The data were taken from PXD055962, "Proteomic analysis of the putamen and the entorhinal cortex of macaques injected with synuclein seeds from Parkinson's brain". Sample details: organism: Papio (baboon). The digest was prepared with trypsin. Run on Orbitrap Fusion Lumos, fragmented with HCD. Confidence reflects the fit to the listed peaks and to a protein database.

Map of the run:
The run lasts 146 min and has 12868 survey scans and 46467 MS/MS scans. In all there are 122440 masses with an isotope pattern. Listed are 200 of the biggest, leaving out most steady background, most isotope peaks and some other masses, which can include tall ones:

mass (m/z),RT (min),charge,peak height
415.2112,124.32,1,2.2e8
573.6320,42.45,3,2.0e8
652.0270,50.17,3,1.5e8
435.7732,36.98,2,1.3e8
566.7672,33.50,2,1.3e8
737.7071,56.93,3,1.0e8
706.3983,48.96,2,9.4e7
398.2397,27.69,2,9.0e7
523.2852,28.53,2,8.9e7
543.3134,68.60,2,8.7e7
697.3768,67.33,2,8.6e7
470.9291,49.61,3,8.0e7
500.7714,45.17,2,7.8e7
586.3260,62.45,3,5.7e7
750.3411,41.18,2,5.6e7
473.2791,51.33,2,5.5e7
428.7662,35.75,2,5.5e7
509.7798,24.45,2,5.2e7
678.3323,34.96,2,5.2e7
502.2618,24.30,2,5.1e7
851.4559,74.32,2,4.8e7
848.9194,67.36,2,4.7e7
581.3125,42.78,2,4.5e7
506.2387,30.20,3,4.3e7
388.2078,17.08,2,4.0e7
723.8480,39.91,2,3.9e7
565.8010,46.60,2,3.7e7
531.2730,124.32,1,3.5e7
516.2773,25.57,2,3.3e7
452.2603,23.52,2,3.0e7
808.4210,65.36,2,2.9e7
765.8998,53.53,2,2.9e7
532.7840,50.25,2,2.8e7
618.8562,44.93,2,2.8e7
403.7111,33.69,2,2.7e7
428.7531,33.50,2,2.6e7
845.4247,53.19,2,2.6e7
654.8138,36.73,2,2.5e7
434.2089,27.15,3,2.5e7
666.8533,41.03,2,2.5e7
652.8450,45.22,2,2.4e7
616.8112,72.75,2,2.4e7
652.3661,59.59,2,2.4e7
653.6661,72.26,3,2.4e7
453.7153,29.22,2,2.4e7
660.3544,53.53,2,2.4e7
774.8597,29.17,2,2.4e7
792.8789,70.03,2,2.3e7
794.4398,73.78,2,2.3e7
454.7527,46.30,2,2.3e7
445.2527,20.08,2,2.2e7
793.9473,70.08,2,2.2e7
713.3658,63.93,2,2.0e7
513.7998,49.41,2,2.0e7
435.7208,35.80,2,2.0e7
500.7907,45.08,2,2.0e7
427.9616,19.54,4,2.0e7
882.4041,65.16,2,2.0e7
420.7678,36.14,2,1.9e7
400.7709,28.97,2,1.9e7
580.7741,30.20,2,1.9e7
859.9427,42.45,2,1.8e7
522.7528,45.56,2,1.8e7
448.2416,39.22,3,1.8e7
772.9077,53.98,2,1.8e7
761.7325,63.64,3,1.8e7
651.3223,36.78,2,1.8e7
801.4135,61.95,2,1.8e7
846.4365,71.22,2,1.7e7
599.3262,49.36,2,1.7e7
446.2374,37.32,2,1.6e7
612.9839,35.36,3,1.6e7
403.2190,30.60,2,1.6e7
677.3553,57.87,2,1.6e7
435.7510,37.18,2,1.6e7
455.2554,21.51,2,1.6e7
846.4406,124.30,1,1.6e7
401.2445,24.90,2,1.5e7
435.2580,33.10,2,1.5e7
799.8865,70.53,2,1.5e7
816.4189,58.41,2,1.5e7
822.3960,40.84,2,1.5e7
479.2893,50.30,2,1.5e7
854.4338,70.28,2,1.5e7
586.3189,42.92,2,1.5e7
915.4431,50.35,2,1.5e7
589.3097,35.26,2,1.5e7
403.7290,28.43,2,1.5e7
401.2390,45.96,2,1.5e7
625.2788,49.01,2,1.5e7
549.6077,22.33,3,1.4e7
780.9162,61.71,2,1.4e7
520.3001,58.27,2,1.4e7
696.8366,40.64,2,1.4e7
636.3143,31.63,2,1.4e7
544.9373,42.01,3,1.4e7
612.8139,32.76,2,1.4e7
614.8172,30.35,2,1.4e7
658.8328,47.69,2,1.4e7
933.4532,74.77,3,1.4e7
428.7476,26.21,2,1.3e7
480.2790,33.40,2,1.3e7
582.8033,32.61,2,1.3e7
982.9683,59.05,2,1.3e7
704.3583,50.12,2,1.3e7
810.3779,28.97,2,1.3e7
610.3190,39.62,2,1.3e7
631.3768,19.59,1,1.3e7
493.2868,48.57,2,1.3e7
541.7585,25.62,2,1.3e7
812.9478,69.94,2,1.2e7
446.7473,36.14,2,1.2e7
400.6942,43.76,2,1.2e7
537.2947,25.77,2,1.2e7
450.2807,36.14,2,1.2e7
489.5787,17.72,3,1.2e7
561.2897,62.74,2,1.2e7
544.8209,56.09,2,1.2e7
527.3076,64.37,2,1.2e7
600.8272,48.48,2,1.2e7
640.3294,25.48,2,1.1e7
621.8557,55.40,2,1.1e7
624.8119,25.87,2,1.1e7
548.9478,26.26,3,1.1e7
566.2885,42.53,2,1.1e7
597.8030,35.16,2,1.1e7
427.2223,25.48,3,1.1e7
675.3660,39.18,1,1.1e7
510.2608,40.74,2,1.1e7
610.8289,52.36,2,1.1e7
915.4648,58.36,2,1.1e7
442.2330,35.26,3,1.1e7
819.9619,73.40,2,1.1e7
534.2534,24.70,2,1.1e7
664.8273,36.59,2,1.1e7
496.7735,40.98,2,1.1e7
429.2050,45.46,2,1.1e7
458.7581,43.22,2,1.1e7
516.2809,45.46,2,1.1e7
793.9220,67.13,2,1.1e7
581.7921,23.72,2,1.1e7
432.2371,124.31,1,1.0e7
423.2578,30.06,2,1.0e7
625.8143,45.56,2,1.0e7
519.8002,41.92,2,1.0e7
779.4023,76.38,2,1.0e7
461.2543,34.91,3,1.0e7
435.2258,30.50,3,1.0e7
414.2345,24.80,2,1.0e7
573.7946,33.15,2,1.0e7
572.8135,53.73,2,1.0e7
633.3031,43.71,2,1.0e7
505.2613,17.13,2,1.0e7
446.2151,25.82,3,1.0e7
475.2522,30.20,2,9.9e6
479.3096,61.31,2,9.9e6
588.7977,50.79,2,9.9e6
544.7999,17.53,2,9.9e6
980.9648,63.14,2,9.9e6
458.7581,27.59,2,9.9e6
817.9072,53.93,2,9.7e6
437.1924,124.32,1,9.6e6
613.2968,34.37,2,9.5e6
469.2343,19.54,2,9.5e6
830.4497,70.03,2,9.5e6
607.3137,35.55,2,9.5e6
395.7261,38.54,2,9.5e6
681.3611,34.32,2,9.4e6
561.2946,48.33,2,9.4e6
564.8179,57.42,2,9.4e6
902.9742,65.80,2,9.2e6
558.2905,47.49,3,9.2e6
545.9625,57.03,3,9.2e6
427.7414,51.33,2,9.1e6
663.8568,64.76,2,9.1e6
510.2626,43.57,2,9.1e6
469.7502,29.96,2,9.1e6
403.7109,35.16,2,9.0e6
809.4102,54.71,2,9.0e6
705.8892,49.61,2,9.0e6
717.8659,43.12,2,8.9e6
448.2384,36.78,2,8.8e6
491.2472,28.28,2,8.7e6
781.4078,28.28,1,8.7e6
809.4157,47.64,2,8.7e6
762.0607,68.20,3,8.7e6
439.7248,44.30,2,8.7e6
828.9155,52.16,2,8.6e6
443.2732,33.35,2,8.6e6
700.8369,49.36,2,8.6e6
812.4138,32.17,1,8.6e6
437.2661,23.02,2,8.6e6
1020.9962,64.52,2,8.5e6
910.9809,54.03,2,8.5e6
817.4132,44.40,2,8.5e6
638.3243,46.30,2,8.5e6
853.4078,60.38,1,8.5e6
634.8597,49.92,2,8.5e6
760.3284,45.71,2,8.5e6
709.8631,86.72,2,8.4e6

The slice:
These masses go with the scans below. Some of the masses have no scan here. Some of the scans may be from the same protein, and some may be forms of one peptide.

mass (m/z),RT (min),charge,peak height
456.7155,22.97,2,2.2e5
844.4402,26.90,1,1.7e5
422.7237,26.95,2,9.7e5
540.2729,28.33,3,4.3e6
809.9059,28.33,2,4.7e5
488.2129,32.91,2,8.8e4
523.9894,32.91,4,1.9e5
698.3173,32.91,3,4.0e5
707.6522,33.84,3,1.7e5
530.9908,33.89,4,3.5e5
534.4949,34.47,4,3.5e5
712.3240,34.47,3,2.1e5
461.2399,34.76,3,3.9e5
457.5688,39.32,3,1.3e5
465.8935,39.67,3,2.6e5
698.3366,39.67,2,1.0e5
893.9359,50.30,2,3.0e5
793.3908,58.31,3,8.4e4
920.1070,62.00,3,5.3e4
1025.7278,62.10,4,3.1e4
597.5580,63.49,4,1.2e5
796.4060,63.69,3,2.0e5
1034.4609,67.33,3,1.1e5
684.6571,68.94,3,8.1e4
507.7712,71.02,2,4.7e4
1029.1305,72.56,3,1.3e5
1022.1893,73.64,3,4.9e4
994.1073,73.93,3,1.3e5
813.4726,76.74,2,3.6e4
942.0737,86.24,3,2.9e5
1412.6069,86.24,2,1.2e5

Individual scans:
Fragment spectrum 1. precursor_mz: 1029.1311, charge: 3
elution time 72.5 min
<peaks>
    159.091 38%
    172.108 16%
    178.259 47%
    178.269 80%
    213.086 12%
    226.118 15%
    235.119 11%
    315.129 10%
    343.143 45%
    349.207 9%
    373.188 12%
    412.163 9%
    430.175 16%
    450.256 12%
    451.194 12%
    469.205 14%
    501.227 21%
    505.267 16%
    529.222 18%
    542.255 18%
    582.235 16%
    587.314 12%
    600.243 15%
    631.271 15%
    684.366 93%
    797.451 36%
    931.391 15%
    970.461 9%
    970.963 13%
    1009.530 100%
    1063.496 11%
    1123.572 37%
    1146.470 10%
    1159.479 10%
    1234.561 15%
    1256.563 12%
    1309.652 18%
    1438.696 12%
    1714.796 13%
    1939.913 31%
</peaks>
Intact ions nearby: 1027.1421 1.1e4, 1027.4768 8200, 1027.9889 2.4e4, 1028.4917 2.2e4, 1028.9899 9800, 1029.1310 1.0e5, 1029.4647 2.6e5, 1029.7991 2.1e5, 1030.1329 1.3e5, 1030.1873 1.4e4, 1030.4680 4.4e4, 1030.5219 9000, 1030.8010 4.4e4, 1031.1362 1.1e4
Candidate: STSGPGMPMNWPQFEEWNPDLPHTTTK
P(correct): 99%
Other possibilities: none
Fragment annotation: imm. W (159.09), PD internal (213.09), PQ internal (226.12), PH internal (235.12), b4-H2O (315.13), PMN internal (343.14), y3 (349.21), PQF internal (373.19), EWN-H2O internal (412.16), EWN internal (430.18), y4 (450.26), b6-H2O (469.21), y9²⁺ (505.27), PMNW internal (529.22), y5 (587.31), b7-H2O (600.24), PQFEE internal (631.27), y6 (684.37), y7 (797.45), y16²⁺ (970.46), y16²⁺ iso1 (970.96), y9 (1009.53), y17²⁺ (1063.50), y10 (1123.57), b11 (1146.47), y20²⁺ (1234.56), y11 (1309.65), y12 (1438.70), y14 (1714.80), y16 (1939.91)

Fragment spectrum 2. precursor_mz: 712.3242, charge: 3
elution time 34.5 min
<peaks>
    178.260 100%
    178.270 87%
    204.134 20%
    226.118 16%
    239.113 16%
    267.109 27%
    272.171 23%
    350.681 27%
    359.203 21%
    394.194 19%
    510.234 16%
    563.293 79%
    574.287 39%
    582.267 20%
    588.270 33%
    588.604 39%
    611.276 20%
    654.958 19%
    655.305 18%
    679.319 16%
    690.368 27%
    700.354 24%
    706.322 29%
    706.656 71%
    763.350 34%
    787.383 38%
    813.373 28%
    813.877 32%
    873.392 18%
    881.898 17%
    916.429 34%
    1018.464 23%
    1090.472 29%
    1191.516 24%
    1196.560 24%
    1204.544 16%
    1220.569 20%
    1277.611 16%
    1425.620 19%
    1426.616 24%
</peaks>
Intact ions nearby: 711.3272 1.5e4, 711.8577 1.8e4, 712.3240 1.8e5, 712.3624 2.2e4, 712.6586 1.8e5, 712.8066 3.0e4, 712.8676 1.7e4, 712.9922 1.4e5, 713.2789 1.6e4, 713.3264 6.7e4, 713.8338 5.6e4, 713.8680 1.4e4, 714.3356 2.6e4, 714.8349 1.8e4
Candidate: ATAEHTVSFTC(pam)ESHGFSPR
P(correct): 90%
Other possibilities: none
Fragment annotation: b3-H2O (226.12), HT internal (239.11), EH internal (267.11), y2 (272.17), y6²⁺ (350.68), y3 (359.20), y7²⁺ (394.19), b5 (510.23), y5 (563.29), b6 (611.28), y17³⁺ (654.96), y6 (700.35), precursor-H2O³⁺ (706.32), precursor-NH3³⁺ (706.66), y7 (787.38), y14²⁺ (813.37), y14²⁺ iso1 (813.88), y15-NH3²⁺ (873.39), y15²⁺ (881.90), y8 (916.43), y9 (1090.47), y10 (1191.52), y12 (1425.62), y12 iso1 (1426.62)

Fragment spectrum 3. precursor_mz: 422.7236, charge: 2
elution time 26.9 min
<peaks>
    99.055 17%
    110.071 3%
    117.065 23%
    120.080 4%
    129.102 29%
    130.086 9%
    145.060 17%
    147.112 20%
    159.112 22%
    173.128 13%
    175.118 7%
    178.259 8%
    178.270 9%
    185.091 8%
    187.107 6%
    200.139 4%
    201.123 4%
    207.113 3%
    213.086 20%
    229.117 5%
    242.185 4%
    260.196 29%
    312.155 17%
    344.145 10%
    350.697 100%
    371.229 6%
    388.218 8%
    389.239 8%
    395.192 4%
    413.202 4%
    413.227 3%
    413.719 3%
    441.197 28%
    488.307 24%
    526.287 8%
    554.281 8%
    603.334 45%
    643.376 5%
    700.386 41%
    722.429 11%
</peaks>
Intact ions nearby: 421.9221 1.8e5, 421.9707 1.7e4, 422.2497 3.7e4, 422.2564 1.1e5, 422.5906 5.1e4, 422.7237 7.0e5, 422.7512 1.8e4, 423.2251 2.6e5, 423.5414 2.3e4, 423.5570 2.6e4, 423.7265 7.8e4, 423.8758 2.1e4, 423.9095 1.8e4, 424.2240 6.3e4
Candidate: GSPDVELK
P(correct): 99%
Other possibilities: none
Fragment annotation: a2 (117.07), y1-H2O (129.10), y1-NH3 (130.09), b2 (145.06), y1 (147.11), SP internal (185.09), VE-CO internal (201.12), PD internal (213.09), VE internal (229.12), y2-H2O (242.19), y2 (260.20), PDV internal (312.16), DVE internal (344.15), y6²⁺ (350.70), y3-H2O (371.23), y3 (389.24), precursor-H2O²⁺ (413.72), PDVE internal (441.20), y4 (488.31), PDVEL internal (554.28), y5 (603.33), y6 (700.39)

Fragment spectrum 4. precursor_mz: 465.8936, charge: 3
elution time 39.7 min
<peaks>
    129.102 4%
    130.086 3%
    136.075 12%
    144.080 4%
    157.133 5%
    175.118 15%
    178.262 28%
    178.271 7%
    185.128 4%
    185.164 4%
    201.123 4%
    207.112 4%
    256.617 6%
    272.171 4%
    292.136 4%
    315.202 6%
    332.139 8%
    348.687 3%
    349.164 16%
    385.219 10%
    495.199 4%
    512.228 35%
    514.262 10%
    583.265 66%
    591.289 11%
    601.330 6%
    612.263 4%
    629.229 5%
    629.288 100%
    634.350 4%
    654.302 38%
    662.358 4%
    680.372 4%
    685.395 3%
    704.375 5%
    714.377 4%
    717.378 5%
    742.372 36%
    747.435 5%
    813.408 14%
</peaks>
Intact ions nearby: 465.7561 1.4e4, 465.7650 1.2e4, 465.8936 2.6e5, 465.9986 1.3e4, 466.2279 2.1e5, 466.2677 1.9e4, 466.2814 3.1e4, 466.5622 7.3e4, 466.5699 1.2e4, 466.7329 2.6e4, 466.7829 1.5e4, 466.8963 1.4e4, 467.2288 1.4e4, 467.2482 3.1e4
Candidate: RLDEDLAAYC(pam)R
P(correct): 90%
Other possibilities: none
Fragment annotation: imm. Y (136.08), LA-CO internal (157.13), y1 (175.12), LA internal (185.13), y3²⁺ (256.62), y4²⁺ (292.14), y2-NH3 (332.14), y2 (349.16), b3 (385.22), y3-NH3 (495.20), y3 (512.23), b4 (514.26), y4 (583.27), b5-NH3 (612.26), b5 (629.29), y5 (654.30), a6 (714.38), b6 (742.37), b7 (813.41)

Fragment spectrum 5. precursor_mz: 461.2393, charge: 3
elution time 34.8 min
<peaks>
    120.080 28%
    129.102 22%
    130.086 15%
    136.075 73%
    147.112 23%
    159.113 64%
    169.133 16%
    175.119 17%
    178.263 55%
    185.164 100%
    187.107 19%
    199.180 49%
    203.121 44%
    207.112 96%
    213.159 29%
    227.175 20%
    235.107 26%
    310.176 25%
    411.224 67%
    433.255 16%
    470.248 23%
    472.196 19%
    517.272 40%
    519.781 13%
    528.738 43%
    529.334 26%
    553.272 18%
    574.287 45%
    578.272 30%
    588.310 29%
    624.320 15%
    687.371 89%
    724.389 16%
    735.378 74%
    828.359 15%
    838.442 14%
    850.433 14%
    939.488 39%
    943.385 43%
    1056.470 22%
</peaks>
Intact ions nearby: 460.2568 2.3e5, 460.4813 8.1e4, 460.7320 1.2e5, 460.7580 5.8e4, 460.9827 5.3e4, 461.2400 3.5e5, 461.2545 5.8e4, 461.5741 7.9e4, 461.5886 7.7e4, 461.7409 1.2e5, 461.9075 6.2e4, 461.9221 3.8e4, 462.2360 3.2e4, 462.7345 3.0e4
Candidate: ILVLDDTNH(cam)ER
P(correct): 55%
Other possibilities: ILVLDDTNHE(cam)R 10%; ILVLDD(cam)TNHER 5%
Fragment annotation (top candidate): y1 (175.12), a2 (199.18), b2 (227.18), y7²⁺ (472.20), y8²⁺ (528.74), y9²⁺ (578.27), y6 (828.36), y7 (943.39), y8 (1056.47)

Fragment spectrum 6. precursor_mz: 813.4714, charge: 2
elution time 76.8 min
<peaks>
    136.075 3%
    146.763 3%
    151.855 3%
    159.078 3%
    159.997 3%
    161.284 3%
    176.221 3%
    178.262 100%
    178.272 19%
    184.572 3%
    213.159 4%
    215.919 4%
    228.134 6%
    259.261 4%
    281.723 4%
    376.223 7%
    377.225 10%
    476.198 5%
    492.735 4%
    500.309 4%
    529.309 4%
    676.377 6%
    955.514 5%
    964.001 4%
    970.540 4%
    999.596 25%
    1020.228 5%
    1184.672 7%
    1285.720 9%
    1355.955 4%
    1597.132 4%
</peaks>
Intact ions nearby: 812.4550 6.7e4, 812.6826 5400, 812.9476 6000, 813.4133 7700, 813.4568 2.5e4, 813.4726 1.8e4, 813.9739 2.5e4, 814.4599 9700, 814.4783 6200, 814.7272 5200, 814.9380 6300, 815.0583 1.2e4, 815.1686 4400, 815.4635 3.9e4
Candidate: GGLLTNAPLLFGPTVR
P(correct): 90%
Other possibilities: none
Fragment annotation: b3 (228.13), y9²⁺ (500.31), y5 (529.31), y6 (676.38), y9 (999.60), y11 (1184.67), y12 (1285.72)

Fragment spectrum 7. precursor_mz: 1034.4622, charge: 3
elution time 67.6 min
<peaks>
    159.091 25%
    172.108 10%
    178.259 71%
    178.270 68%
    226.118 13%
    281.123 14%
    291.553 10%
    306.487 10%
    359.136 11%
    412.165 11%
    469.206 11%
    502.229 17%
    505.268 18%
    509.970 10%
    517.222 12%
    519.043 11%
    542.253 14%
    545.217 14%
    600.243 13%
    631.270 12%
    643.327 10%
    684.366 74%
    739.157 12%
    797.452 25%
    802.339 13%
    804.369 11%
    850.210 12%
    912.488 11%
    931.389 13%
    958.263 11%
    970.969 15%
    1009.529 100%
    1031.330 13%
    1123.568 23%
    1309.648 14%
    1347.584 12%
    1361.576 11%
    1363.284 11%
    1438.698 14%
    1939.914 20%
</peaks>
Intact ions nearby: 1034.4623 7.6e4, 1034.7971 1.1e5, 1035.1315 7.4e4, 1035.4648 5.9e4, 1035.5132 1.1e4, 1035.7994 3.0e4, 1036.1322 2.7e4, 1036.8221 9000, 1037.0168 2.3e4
Compared with scan 1, this peptide measures about 15.99 Da heavier. The peaks in common include that scan's y6, y7, y9, y9²⁺, y10, y11, y12 and y16.
Candidate: STSGPGMPM(ox)NWPQFEEWNPDLPHTTTK
P(correct): 85%
Other possibilities: STSGPGM(ox)PMNWPQFEEWNPDLPHTTTK 5%
Fragment annotation (top candidate): imm. W (159.09), PQ internal (226.12), PM(ox)N internal (359.14), b6-H2O (469.21), PQFE internal (502.23), y9²⁺ (505.27), PM(ox)NW internal (545.22), b7-H2O (600.24), PQFEE internal (631.27), y6 (684.37), y7 (797.45), y8 (912.49), y9 (1009.53), y10 (1123.57), y11 (1309.65), y12 (1438.70), y16 (1939.91)

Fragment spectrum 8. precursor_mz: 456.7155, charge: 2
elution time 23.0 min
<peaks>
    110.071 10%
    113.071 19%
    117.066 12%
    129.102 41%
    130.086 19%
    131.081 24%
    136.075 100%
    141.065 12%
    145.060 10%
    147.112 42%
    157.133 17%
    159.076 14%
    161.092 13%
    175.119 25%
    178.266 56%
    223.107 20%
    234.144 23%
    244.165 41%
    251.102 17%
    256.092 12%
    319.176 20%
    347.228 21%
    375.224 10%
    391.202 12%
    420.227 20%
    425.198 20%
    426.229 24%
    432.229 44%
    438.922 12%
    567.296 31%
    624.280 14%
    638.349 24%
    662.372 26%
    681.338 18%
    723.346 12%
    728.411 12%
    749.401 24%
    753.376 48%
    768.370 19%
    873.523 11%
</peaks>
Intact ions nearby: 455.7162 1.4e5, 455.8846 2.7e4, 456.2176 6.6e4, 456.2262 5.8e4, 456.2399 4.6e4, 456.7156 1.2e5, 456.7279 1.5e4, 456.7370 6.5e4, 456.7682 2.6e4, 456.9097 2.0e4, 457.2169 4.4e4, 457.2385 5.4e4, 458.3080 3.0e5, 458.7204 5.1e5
Candidate: GSSNFC(pam)VK
P(correct): 75%
Other possibilities: none
Fragment annotation: a2 (117.07), y1-H2O (129.10), y1-NH3 (130.09), b2 (145.06), y1 (147.11), y3 (420.23), y4 (567.30), y5 (681.34), y6 (768.37)

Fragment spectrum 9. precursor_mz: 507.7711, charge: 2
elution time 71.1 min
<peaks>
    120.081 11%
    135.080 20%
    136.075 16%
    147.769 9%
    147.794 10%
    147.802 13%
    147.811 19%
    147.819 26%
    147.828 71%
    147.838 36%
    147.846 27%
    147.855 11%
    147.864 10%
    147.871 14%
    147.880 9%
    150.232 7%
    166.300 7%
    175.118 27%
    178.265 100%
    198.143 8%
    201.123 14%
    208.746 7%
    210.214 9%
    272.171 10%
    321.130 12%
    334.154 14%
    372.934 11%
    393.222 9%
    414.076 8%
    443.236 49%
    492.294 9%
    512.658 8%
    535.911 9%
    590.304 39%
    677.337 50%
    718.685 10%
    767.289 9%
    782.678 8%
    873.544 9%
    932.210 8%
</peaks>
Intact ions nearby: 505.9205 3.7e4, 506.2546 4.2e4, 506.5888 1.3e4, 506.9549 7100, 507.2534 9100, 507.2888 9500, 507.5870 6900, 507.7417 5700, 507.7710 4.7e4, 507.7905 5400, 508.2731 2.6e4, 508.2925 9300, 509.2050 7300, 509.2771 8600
Candidate: (pyro)-QLLSFGNPR
P(correct): 99%
Other possibilities: none
Fragment annotation: imm. F (120.08), y1 (175.12), y2 (272.17), y4 (443.24), y5 (590.30), y6 (677.34)

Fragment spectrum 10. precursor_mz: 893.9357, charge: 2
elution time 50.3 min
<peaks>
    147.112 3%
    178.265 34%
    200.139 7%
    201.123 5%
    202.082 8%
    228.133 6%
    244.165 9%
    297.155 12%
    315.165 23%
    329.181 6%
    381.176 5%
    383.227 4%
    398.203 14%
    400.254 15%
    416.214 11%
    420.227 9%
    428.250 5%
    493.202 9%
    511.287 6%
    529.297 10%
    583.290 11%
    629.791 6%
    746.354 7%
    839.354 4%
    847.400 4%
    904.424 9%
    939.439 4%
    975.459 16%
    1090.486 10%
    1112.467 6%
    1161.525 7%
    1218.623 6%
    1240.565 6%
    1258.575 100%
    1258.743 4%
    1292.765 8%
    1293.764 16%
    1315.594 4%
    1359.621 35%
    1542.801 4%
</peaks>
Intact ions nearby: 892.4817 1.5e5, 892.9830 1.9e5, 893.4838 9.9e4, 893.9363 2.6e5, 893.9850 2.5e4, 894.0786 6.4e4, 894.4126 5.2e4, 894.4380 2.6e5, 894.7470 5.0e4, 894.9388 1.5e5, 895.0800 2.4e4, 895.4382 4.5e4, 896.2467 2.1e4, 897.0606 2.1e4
Candidate: ISNITPADAGTYYC(pam)VK
P(correct): 75%
Other possibilities: none
Fragment annotation: y1 (147.11), NI-CO internal (200.14), b2 (201.12), SN internal (202.08), NI internal (228.13), b3-H2O (297.16), b3 (315.17), NIT internal (329.18), ITPA internal (383.23), a4 (400.25), SNIT internal (416.21), y3 (420.23), b4 (428.25), b5-H2O (511.29), b5 (529.30), y4 (583.29), y11²⁺ (629.79), y5 (746.35), y6 (847.40), y7 (904.42), y8 (975.46), y9 (1090.49), y10 (1161.53), y11-H2O (1240.57), y11 (1258.58), y12 (1359.62)

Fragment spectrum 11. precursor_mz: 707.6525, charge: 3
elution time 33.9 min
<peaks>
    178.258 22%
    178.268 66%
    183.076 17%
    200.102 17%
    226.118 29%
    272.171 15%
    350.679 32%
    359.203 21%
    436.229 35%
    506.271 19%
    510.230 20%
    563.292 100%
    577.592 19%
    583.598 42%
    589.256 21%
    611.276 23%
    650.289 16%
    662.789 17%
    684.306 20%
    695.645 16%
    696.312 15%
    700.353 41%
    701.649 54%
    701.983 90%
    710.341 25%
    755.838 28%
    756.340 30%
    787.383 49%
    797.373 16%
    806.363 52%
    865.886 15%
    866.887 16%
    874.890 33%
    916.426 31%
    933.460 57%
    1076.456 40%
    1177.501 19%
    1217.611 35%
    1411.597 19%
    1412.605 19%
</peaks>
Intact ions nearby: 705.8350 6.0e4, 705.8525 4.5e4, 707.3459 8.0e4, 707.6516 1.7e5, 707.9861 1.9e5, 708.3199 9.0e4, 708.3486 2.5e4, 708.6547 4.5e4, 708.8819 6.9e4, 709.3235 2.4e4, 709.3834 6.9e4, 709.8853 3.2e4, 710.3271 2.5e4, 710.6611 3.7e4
Compared with scan 2, the neutral mass is about 14.02 Da lighter. Recurring here: scan 2's b6, y2, y3, y5, y6, y6²⁺, y7 and y8. Shifted by that mass, divided by the ion's charge: that scan's y9 to 1076.46, y10 to 1177.50, y12 to 1411.60, y14²⁺ to 806.36, y15²⁺ to 874.89.
Candidate: ATAEHTVSFTC(cam)ESHGFSPR
P(correct): 99%
Other possibilities: none
Fragment annotation: b3-H2O (226.12), y2 (272.17), y6²⁺ (350.68), y3 (359.20), y4 (506.27), b5 (510.23), y5 (563.29), y10²⁺ (589.26), b6 (611.28), y17³⁺ (650.29), y11²⁺ (662.79), y6 (700.35), precursor-H2O³⁺ (701.65), precursor-NH3³⁺ (701.98), b7 (710.34), y13²⁺ (755.84), y13²⁺ iso1 (756.34), y7 (787.38), b8 (797.37), y14²⁺ (806.36), y15-H2O²⁺ (865.89), y15²⁺ (874.89), y8 (916.43), y9 (1076.46), y10 (1177.50), y12 (1411.60), y12 iso1 (1412.61)

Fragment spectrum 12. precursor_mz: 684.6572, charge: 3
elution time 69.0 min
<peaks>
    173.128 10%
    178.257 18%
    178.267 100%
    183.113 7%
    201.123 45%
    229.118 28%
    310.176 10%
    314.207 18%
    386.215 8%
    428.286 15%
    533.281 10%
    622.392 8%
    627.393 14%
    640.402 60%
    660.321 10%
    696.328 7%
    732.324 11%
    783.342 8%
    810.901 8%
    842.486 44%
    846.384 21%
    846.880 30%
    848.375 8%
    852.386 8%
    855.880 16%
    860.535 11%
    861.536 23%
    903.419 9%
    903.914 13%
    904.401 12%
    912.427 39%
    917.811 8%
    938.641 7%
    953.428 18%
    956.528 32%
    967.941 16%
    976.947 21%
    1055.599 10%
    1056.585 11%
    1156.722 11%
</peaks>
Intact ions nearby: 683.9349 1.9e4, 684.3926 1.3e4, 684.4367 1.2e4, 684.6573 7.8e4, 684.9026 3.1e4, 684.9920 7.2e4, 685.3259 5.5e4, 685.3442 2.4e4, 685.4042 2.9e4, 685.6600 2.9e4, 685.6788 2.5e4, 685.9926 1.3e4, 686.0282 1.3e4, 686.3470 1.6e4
Candidate: VELSEQQLQLWPSDVDK with a calcium ion in place of two protons (+37.947 Da); the site is not settled
P(correct): 30%
Other possibilities: none
Fragment annotation: a2 (201.12), b2 (229.12), a3 (314.21), y6 (660.32), y7 (846.38), y14-H2O²⁺ (846.88), y14²⁺ (855.88), y15-H2O²⁺ (903.42), y15-NH3²⁺ (903.91), y15²⁺ (912.43), y16-H2O²⁺ (967.94), y16²⁺ (976.95)

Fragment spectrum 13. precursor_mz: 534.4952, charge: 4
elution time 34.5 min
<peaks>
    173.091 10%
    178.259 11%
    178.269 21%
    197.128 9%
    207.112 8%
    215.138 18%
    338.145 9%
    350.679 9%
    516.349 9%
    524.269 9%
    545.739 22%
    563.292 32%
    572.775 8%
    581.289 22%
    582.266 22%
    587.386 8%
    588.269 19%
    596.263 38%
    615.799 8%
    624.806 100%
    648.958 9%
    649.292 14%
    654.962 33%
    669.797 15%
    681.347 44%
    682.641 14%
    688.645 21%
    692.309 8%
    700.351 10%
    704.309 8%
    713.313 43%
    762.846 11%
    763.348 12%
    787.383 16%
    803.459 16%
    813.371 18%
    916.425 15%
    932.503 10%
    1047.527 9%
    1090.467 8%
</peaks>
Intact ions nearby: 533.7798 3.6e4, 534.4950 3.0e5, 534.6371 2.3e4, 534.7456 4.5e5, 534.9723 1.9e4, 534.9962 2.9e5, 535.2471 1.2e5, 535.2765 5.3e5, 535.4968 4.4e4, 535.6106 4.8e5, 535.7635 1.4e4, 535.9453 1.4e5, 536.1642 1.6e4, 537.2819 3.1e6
The same neutral mass as scan 2, at another charge and at about the same time. Shared peaks include scan 2's y5, y6, y6²⁺, y7, y8, y9, y14²⁺ and y17³⁺.
Candidate: ATAEHTVSFTC(pam)ESHGFSPR
P(correct): 90%
Other possibilities: none
Fragment annotation: b2 (173.09), AEH internal (338.15), y6²⁺ (350.68), y9²⁺ (545.74), y5 (563.29), y15³⁺ (588.27), y10²⁺ (596.26), y17³⁺ (654.96), y11²⁺ (669.80), y18³⁺ (688.65), y6 (700.35), y12-H2O²⁺ (704.31), y12²⁺ (713.31), y13²⁺ (762.85), y13²⁺ iso1 (763.35), y7 (787.38), y14²⁺ (813.37), y8 (916.43), y9 (1090.47)

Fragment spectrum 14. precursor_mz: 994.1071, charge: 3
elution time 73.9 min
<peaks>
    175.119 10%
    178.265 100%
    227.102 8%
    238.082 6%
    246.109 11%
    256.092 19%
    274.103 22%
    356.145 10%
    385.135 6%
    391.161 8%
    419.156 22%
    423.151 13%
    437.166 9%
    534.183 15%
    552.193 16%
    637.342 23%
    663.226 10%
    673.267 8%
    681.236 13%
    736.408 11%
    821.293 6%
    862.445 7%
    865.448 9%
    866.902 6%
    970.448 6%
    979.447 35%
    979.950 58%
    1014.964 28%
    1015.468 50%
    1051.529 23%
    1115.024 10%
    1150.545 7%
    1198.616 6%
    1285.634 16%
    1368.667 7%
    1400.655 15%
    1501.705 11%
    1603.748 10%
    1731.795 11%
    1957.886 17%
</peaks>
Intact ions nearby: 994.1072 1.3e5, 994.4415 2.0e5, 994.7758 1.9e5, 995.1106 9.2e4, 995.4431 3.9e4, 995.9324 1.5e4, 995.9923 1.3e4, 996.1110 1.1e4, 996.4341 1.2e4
Candidate: (ac)-SGSYDEASLAPEETTDSFWEVGNYKR
P(correct): 99%
Other possibilities: none
Fragment annotation: y1 (175.12), PE internal (227.10), a3 (246.11), b3-H2O (256.09), b3 (274.10), PEE internal (356.15), b4-H2O (419.16), GSYD internal (423.15), b4 (437.17), b5-H2O (534.18), b5 (552.19), y5 (637.34), b6-H2O (663.23), PEETTD internal (673.27), b6 (681.24), y6 (736.41), b8-H2O (821.29), y7 (865.45), y16-H2O²⁺ (970.45), y16²⁺ (979.45), y16²⁺ iso1 (979.95), y17²⁺ (1014.96), y17²⁺ iso1 (1015.47), y8 (1051.53), y19²⁺ (1115.02), y20²⁺ (1150.55), y10 (1285.63), y11 (1400.66), y12 (1501.71), y14 (1731.80), y16 (1957.89)

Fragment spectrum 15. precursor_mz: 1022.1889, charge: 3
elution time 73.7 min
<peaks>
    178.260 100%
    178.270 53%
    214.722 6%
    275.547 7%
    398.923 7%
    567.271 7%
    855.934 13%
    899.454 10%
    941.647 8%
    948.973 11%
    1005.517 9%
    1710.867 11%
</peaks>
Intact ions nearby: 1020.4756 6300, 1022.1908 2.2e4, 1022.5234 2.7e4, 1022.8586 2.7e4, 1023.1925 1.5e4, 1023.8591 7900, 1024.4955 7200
Candidate: VELSEQQLQLWPSDVDK(cam)LSPTDNLPR
P(correct): 30%
Other possibilities: none
Fragment annotation: y15²⁺ (855.93), y8 (899.45), y16²⁺ (948.97), y17²⁺ (1005.52), y15 (1710.87)

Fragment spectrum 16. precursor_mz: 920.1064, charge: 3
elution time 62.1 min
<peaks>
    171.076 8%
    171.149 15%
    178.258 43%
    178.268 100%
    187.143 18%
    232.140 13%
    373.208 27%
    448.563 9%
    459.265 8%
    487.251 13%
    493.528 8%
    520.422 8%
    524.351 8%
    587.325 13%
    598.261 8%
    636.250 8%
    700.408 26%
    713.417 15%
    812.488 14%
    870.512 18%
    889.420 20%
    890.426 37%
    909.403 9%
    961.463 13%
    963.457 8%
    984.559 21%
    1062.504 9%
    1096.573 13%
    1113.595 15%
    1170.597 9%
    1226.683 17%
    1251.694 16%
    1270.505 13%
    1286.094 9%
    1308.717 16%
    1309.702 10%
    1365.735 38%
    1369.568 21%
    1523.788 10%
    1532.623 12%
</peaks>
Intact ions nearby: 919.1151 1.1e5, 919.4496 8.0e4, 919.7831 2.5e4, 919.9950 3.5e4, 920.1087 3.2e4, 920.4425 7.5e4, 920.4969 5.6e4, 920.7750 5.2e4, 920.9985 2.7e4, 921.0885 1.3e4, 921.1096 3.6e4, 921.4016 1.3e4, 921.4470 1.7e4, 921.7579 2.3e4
Candidate: not identified

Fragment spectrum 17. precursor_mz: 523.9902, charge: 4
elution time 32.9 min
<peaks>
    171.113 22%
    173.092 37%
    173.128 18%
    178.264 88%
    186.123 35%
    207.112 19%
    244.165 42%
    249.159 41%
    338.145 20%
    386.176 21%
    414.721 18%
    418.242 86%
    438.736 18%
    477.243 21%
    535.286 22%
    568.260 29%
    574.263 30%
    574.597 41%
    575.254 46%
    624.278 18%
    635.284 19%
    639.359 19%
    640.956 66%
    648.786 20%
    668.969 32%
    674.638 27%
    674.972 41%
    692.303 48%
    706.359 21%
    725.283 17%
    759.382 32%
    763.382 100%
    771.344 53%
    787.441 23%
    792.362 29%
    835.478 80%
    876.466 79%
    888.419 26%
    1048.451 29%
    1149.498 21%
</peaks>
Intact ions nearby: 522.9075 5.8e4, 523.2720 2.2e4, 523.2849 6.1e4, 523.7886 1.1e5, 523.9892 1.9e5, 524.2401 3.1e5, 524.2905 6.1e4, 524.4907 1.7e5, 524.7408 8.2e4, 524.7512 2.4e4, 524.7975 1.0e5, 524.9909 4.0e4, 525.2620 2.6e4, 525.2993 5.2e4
Candidate: ATAEHTVSFTC(cam)ESHGFSPK
P(correct): 99%
Other possibilities: none
Fragment annotation: b2 (173.09), y2 (244.17), AEH internal (338.15), y5 (535.29), y15³⁺ (574.26), y15³⁺ iso1 (574.60), y10²⁺ (575.25), y17³⁺ (640.96), y11²⁺ (648.79), y18³⁺ (674.64), y18³⁺ iso1 (674.97), y12²⁺ (692.30), y7 (759.38), y14²⁺ (792.36), y8 (888.42), y9 (1048.45), y10 (1149.50)

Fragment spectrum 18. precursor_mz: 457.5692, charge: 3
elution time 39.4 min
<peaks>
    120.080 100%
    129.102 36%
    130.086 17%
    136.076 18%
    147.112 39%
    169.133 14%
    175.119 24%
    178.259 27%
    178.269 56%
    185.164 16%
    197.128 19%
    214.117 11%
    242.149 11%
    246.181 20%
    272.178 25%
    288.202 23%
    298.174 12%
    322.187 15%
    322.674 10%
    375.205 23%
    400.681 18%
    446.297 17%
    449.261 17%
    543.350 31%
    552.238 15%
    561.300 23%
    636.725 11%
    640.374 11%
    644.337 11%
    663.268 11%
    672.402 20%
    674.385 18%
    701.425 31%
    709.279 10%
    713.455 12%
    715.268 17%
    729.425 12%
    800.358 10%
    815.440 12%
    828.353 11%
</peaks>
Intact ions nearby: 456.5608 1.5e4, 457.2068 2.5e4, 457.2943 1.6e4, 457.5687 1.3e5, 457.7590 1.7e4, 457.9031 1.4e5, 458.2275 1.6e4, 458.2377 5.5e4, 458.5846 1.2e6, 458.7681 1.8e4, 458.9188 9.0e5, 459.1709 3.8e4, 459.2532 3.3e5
Candidate: FEDHEGLPTVVK
P(correct): 99%
Other possibilities: none
Fragment annotation: imm. F (120.08), y1-H2O (129.10), y1-NH3 (130.09), y1 (147.11), y2 (246.18), y5²⁺ (272.18), PTV internal (298.17), y4 (446.30), y5 (543.35), y7 (713.46), b6 (715.27), a7 (800.36), b7 (828.35)

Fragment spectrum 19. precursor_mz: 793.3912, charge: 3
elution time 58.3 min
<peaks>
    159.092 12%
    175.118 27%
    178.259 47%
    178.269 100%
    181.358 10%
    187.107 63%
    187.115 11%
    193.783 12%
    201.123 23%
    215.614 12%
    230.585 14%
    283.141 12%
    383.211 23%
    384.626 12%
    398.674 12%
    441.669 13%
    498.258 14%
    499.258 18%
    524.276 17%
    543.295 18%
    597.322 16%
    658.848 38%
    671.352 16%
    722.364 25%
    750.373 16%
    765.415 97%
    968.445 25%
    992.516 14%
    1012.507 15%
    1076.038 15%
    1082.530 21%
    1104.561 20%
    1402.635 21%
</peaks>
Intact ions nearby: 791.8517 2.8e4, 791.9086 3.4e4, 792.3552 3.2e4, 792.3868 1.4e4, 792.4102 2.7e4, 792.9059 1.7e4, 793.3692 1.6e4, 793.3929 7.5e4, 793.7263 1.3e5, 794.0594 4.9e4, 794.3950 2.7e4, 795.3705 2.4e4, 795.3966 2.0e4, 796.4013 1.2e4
Candidate: DVPGFLQQSQSSGPGQPAVWHR
P(correct): 90%
Other possibilities: none
Fragment annotation: imm. W (159.09), y1 (175.12), a2 (187.11), PGQ internal (283.14), y6²⁺ (383.21), y3 (498.26), y9²⁺ (524.28), PGFLQ internal (543.30), y4 (597.32), PGFLQQ internal (671.35), y6 (765.42), y20²⁺ (1082.53), y10 (1104.56)

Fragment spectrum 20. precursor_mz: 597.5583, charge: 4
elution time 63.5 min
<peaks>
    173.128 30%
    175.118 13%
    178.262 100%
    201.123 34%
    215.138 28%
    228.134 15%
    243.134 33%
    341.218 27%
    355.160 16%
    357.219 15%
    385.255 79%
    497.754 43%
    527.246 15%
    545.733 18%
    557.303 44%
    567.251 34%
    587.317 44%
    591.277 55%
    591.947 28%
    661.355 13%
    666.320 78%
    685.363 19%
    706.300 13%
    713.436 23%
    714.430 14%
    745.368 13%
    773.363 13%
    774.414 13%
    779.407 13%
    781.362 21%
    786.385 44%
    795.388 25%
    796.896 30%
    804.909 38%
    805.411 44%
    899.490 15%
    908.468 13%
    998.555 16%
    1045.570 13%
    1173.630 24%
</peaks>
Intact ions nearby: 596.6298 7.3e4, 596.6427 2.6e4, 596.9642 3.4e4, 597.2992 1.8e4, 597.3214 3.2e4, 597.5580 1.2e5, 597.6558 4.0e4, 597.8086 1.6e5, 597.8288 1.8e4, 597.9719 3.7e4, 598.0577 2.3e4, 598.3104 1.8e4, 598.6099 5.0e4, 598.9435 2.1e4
Candidate: DVHSQVIC(cam)E(me)VAHVTLQGDPLR
P(correct): 85%
Other possibilities: none
Fragment annotation: VT-CO internal (173.13), y1 (175.12), VT internal (201.12), TL internal (215.14), QV internal (228.13), E(me)V internal (243.13), QVI internal (341.22), y3 (385.26), y5 (557.30), b5 (567.25), b10²⁺ (591.28), b6 (666.32), y6 (685.36), b7 (779.41), b14-H2O²⁺ (786.39), b14²⁺ (795.39), y14²⁺ (804.91), y14²⁺ iso1 (805.41), y8 (899.49), y9 (998.56)

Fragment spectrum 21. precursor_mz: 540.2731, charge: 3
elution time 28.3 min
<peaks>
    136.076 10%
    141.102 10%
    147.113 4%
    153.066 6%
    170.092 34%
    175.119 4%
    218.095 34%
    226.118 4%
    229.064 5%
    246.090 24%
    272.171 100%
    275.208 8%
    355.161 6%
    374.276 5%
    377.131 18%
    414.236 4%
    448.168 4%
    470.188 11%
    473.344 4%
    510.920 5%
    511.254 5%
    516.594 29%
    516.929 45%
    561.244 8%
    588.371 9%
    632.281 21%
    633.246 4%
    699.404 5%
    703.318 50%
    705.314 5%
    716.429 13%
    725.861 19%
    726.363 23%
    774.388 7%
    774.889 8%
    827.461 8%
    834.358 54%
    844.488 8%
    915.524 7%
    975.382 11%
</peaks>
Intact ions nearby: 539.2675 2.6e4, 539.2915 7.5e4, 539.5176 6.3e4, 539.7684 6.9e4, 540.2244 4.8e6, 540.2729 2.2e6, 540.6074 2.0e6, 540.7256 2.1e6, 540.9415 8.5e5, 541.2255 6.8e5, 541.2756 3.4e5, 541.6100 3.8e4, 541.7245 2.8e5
Candidate: APGAEDYAQQDVVKK
P(correct): 99%
Other possibilities: none
Fragment annotation: imm. Y (136.08), a2 (141.10), y1 (147.11), b3 (226.12), y2 (275.21), y3 (374.28), y7-NH3²⁺ (414.24), y4 (473.34), y14³⁺ (516.59), y14³⁺ iso1 (516.93), y5 (588.37), y6-NH3 (699.40), y6 (716.43), y13²⁺ (725.86), y13²⁺ iso1 (726.36), y14²⁺ (774.39), y14²⁺ iso1 (774.89), y7-NH3 (827.46), y7 (844.49), y8 (915.52)

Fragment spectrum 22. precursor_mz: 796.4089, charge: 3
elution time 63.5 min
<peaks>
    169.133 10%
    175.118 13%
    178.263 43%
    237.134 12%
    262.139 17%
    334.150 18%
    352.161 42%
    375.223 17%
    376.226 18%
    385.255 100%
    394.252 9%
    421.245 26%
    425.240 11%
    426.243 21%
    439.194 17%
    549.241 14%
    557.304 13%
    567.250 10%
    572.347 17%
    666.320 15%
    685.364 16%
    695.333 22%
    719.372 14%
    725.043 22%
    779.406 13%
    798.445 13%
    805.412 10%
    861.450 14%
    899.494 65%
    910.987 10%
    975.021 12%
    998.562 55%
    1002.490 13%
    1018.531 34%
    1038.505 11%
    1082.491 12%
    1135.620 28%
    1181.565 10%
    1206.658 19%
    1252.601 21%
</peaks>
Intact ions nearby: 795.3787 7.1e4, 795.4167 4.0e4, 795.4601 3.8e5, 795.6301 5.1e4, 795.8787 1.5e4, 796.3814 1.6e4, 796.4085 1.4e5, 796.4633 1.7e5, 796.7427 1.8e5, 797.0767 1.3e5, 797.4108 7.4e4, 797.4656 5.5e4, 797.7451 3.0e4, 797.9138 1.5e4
The same neutral mass as scan 20, in a different charge state and at about the same time. Recurring here: scan 20's b6, b7, y1, y3, y5, y6, y8 and y9.
Candidate: DVHSQVIC(cam)E(me)VAHVTLQGDPLR
P(correct): 90%
Other possibilities: none
Fragment annotation: y1 (175.12), VH internal (237.13), b3-H2O (334.15), b3 (352.16), y3 (385.26), b4 (439.19), b5-H2O (549.24), y5 (557.30), b5 (567.25), b6 (666.32), y6 (685.36), b12²⁺ (695.33), y19³⁺ (725.04), b7 (779.41), y7 (798.45), y15²⁺ (861.45), y8 (899.49), y16²⁺ (910.99), y17²⁺ (975.02), y9 (998.56), y18²⁺ (1018.53), b9 (1082.49), y10 (1135.62), b10 (1181.57), y11 (1206.66), b11 (1252.60)

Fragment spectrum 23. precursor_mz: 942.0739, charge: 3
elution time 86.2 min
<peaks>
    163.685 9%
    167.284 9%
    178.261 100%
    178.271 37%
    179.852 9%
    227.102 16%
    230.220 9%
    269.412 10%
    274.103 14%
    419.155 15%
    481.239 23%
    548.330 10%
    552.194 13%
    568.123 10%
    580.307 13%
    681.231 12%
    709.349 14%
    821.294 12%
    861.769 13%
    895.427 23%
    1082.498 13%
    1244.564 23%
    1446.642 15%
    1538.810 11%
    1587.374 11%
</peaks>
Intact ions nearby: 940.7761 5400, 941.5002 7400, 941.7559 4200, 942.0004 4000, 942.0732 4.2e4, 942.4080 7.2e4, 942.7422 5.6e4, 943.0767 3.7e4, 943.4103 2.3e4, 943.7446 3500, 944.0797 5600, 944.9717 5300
Against scan 14, the neutral mass is about 156.10 Da lighter. Recurring here: that scan's b3, b5 and b6. Shifted by that mass: scan 14's y5 to 481.24 (y4 here), y6 to 580.31 (y5 here), y7 to 709.35 (y6 here), y8 to 895.43 (y7 here), y11 to 1244.56 (y10 here).
Candidate: (ac)-SGSYDEASLAPEETTDSFWEVGNYK
P(correct): 90%
Other possibilities: none
Fragment annotation: b3 (274.10), b4-H2O (419.16), y4 (481.24), b5 (552.19), y5 (580.31), b6 (681.23), y6 (709.35), b8-H2O (821.29), y7 (895.43), y10 (1244.56), y12 (1446.64)

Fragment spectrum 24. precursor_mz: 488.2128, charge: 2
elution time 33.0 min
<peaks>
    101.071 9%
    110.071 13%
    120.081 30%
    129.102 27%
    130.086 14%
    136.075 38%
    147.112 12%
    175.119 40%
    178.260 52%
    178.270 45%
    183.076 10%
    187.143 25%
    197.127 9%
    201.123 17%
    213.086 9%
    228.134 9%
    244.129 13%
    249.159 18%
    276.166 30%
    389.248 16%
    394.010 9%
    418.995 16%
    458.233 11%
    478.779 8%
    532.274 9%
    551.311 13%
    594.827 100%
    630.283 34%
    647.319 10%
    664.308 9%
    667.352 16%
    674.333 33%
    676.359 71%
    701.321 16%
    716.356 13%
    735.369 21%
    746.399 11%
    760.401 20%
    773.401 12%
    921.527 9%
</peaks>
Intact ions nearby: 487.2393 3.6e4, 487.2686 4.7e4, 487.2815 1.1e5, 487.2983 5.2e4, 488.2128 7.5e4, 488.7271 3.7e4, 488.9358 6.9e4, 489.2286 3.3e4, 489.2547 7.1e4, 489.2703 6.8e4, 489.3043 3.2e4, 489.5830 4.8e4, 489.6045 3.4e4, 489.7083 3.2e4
Candidate: (pyro)-QAEDC(cam)ITR
P(correct): 90%
Other possibilities: none
Fragment annotation: imm. Q (101.07), y1 (175.12), b2 (183.08), y2 (276.17), y3 (389.25), y5 (664.31)

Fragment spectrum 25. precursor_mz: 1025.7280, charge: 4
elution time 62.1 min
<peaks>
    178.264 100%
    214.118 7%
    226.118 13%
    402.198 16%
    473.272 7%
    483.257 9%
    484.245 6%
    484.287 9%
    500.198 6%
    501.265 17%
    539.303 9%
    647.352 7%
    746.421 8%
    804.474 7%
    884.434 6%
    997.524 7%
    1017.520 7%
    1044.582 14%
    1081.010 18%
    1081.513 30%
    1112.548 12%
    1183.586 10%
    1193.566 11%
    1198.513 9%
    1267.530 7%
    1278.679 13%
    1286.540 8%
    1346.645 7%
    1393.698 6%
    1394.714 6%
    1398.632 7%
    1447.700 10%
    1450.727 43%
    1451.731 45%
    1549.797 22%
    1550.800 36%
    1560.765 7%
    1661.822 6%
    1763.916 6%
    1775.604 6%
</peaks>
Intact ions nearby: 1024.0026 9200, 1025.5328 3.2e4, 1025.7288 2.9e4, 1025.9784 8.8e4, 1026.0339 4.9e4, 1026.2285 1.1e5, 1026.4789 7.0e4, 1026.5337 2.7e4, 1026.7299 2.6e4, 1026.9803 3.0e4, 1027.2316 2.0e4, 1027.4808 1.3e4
Candidate: AAEPNNHTEYASIQTSPQPASEDTLTYADLDMVHLNR
P(correct): 90%
Other possibilities: none
Fragment annotation: PASED internal (500.20), y4 (539.30), y7 (884.43), y8 (997.52), y19²⁺ (1081.01), y19²⁺ iso1 (1081.51), y9 (1112.55), y10 (1183.59), y21²⁺ (1193.57), b11 (1198.51), b12-H2O (1267.53), y11 (1346.65), b13 (1398.63), y12 (1447.70), y13 (1560.77), y14 (1661.82)
Probably mixed in: TSVNVVGDSFGAGIVYHLSK (2+, m/z 1025.53): b4 (402.20), y4 (484.29), b5 (501.27), y5 (647.35), y6 (746.42), y10 (1044.58), y12 (1278.68), y13 (1393.70), y14 (1450.73), y15 (1549.80)

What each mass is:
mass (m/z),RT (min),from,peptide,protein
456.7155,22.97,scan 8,GSSNFC(pam)VK (uncertain),"AHCYL1, if the peptide is right"
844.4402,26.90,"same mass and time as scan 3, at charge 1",GSPDVELK,Ig-like domain-containing protein (A0A8I5N554)
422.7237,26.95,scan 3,GSPDVELK,Ig-like domain-containing protein (A0A8I5N554)
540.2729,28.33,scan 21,APGAEDYAQQDVVKK,CNP
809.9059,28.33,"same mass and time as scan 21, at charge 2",APGAEDYAQQDVVKK,CNP
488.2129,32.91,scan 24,(pyro)-QAEDC(cam)ITR,LANCL1
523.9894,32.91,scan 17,ATAEHTVSFTC(cam)ESHGFSPK,a variant or close relative of Ig-like domain-containing protein (A0A8I5N554)
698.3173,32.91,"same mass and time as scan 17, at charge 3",ATAEHTVSFTC(cam)ESHGFSPK,a variant or close relative of Ig-like domain-containing protein (A0A8I5N554)
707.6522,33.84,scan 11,ATAEHTVSFTC(cam)ESHGFSPR,Ig-like domain-containing protein (A0A8I5N554)
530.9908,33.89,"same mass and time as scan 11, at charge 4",ATAEHTVSFTC(cam)ESHGFSPR,Ig-like domain-containing protein (A0A8I5N554)
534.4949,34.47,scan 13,ATAEHTVSFTC(pam)ESHGFSPR,Ig-like domain-containing protein (A0A8I5N554)
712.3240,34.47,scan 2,ATAEHTVSFTC(pam)ESHGFSPR,Ig-like domain-containing protein (A0A8I5N554)
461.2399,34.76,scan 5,ILVLDDTNH(cam)ER (uncertain),"CNP, if the peptide is right"
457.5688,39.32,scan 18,FEDHEGLPTVVK,CARS1
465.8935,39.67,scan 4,RLDEDLAAYC(pam)R,CNP
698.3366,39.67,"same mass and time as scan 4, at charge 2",RLDEDLAAYC(pam)R,CNP
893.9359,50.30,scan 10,ISNITPADAGTYYC(pam)VK (uncertain),"Ig-like domain-containing protein (A0A8I5N554), if the peptide is right"
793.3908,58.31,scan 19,DVPGFLQQSQSSGPGQPAVWHR,PSMD13
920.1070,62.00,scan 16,unassigned,-
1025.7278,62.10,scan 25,AAEPNNHTEYASIQTSPQPASEDTLTYADLDMVHLNR,Ig-like domain-containing protein (A0A8I5N554)
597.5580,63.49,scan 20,DVHSQVIC(cam)E(me)VAHVTLQGDPLR,Ig-like domain-containing protein (A0A8I5N554)
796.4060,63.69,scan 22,DVHSQVIC(cam)E(me)VAHVTLQGDPLR,Ig-like domain-containing protein (A0A8I5N554)
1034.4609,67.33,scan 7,STSGPGMPM(ox)NWPQFEEWNPDLPHTTTK (site uncertain),PACSIN1
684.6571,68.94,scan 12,"VELSEQQLQLWPSDVDK and a calcium ion in place of two protons (+37.947 Da), position not fixed by the fragments (only a guess)","CNP, if the peptide is right"
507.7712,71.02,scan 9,(pyro)-QLLSFGNPR,FYN
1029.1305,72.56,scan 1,STSGPGMPMNWPQFEEWNPDLPHTTTK,PACSIN1
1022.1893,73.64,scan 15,VELSEQQLQLWPSDVDK(cam)LSPTDNLPR (only a guess),"CNP, if the peptide is right"
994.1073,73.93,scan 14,(ac)-SGSYDEASLAPEETTDSFWEVGNYKR,PACSIN1
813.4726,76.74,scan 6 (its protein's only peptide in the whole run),GGLLTNAPLLFGPTVR,MRPS2 (rests on one peptide)
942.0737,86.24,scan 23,(ac)-SGSYDEASLAPEETTDSFWEVGNYK,PACSIN1
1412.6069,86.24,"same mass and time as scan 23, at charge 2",(ac)-SGSYDEASLAPEETTDSFWEVGNYK,PACSIN1

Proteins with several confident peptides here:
- Scans 1, 7, 14 and 23: 3 peptides of Protein kinase C and casein kinase substrate in neurons protein 1 (PACSIN1, A0A096NHL6, Papio anubis). These scans cover residues 2-27 and 289-315 of its 444 residues.
- Scans 2, 3, 11, 13, 17, 20, 22 and 25: 5 peptides of Ig-like domain-containing protein (A0A8I5N554, Papio anubis) or of its close relatives. Scan 10 may belong here too.
- Scans 4 and 21: 2 peptides of 2',3'-cyclic-nucleotide 3'-phosphodiesterase (CNP, A0A096P5R1, Papio anubis). These scans cover residues 102-112 and 262-276 of its 421 residues. Scans 5, 12 and 15 may belong here too.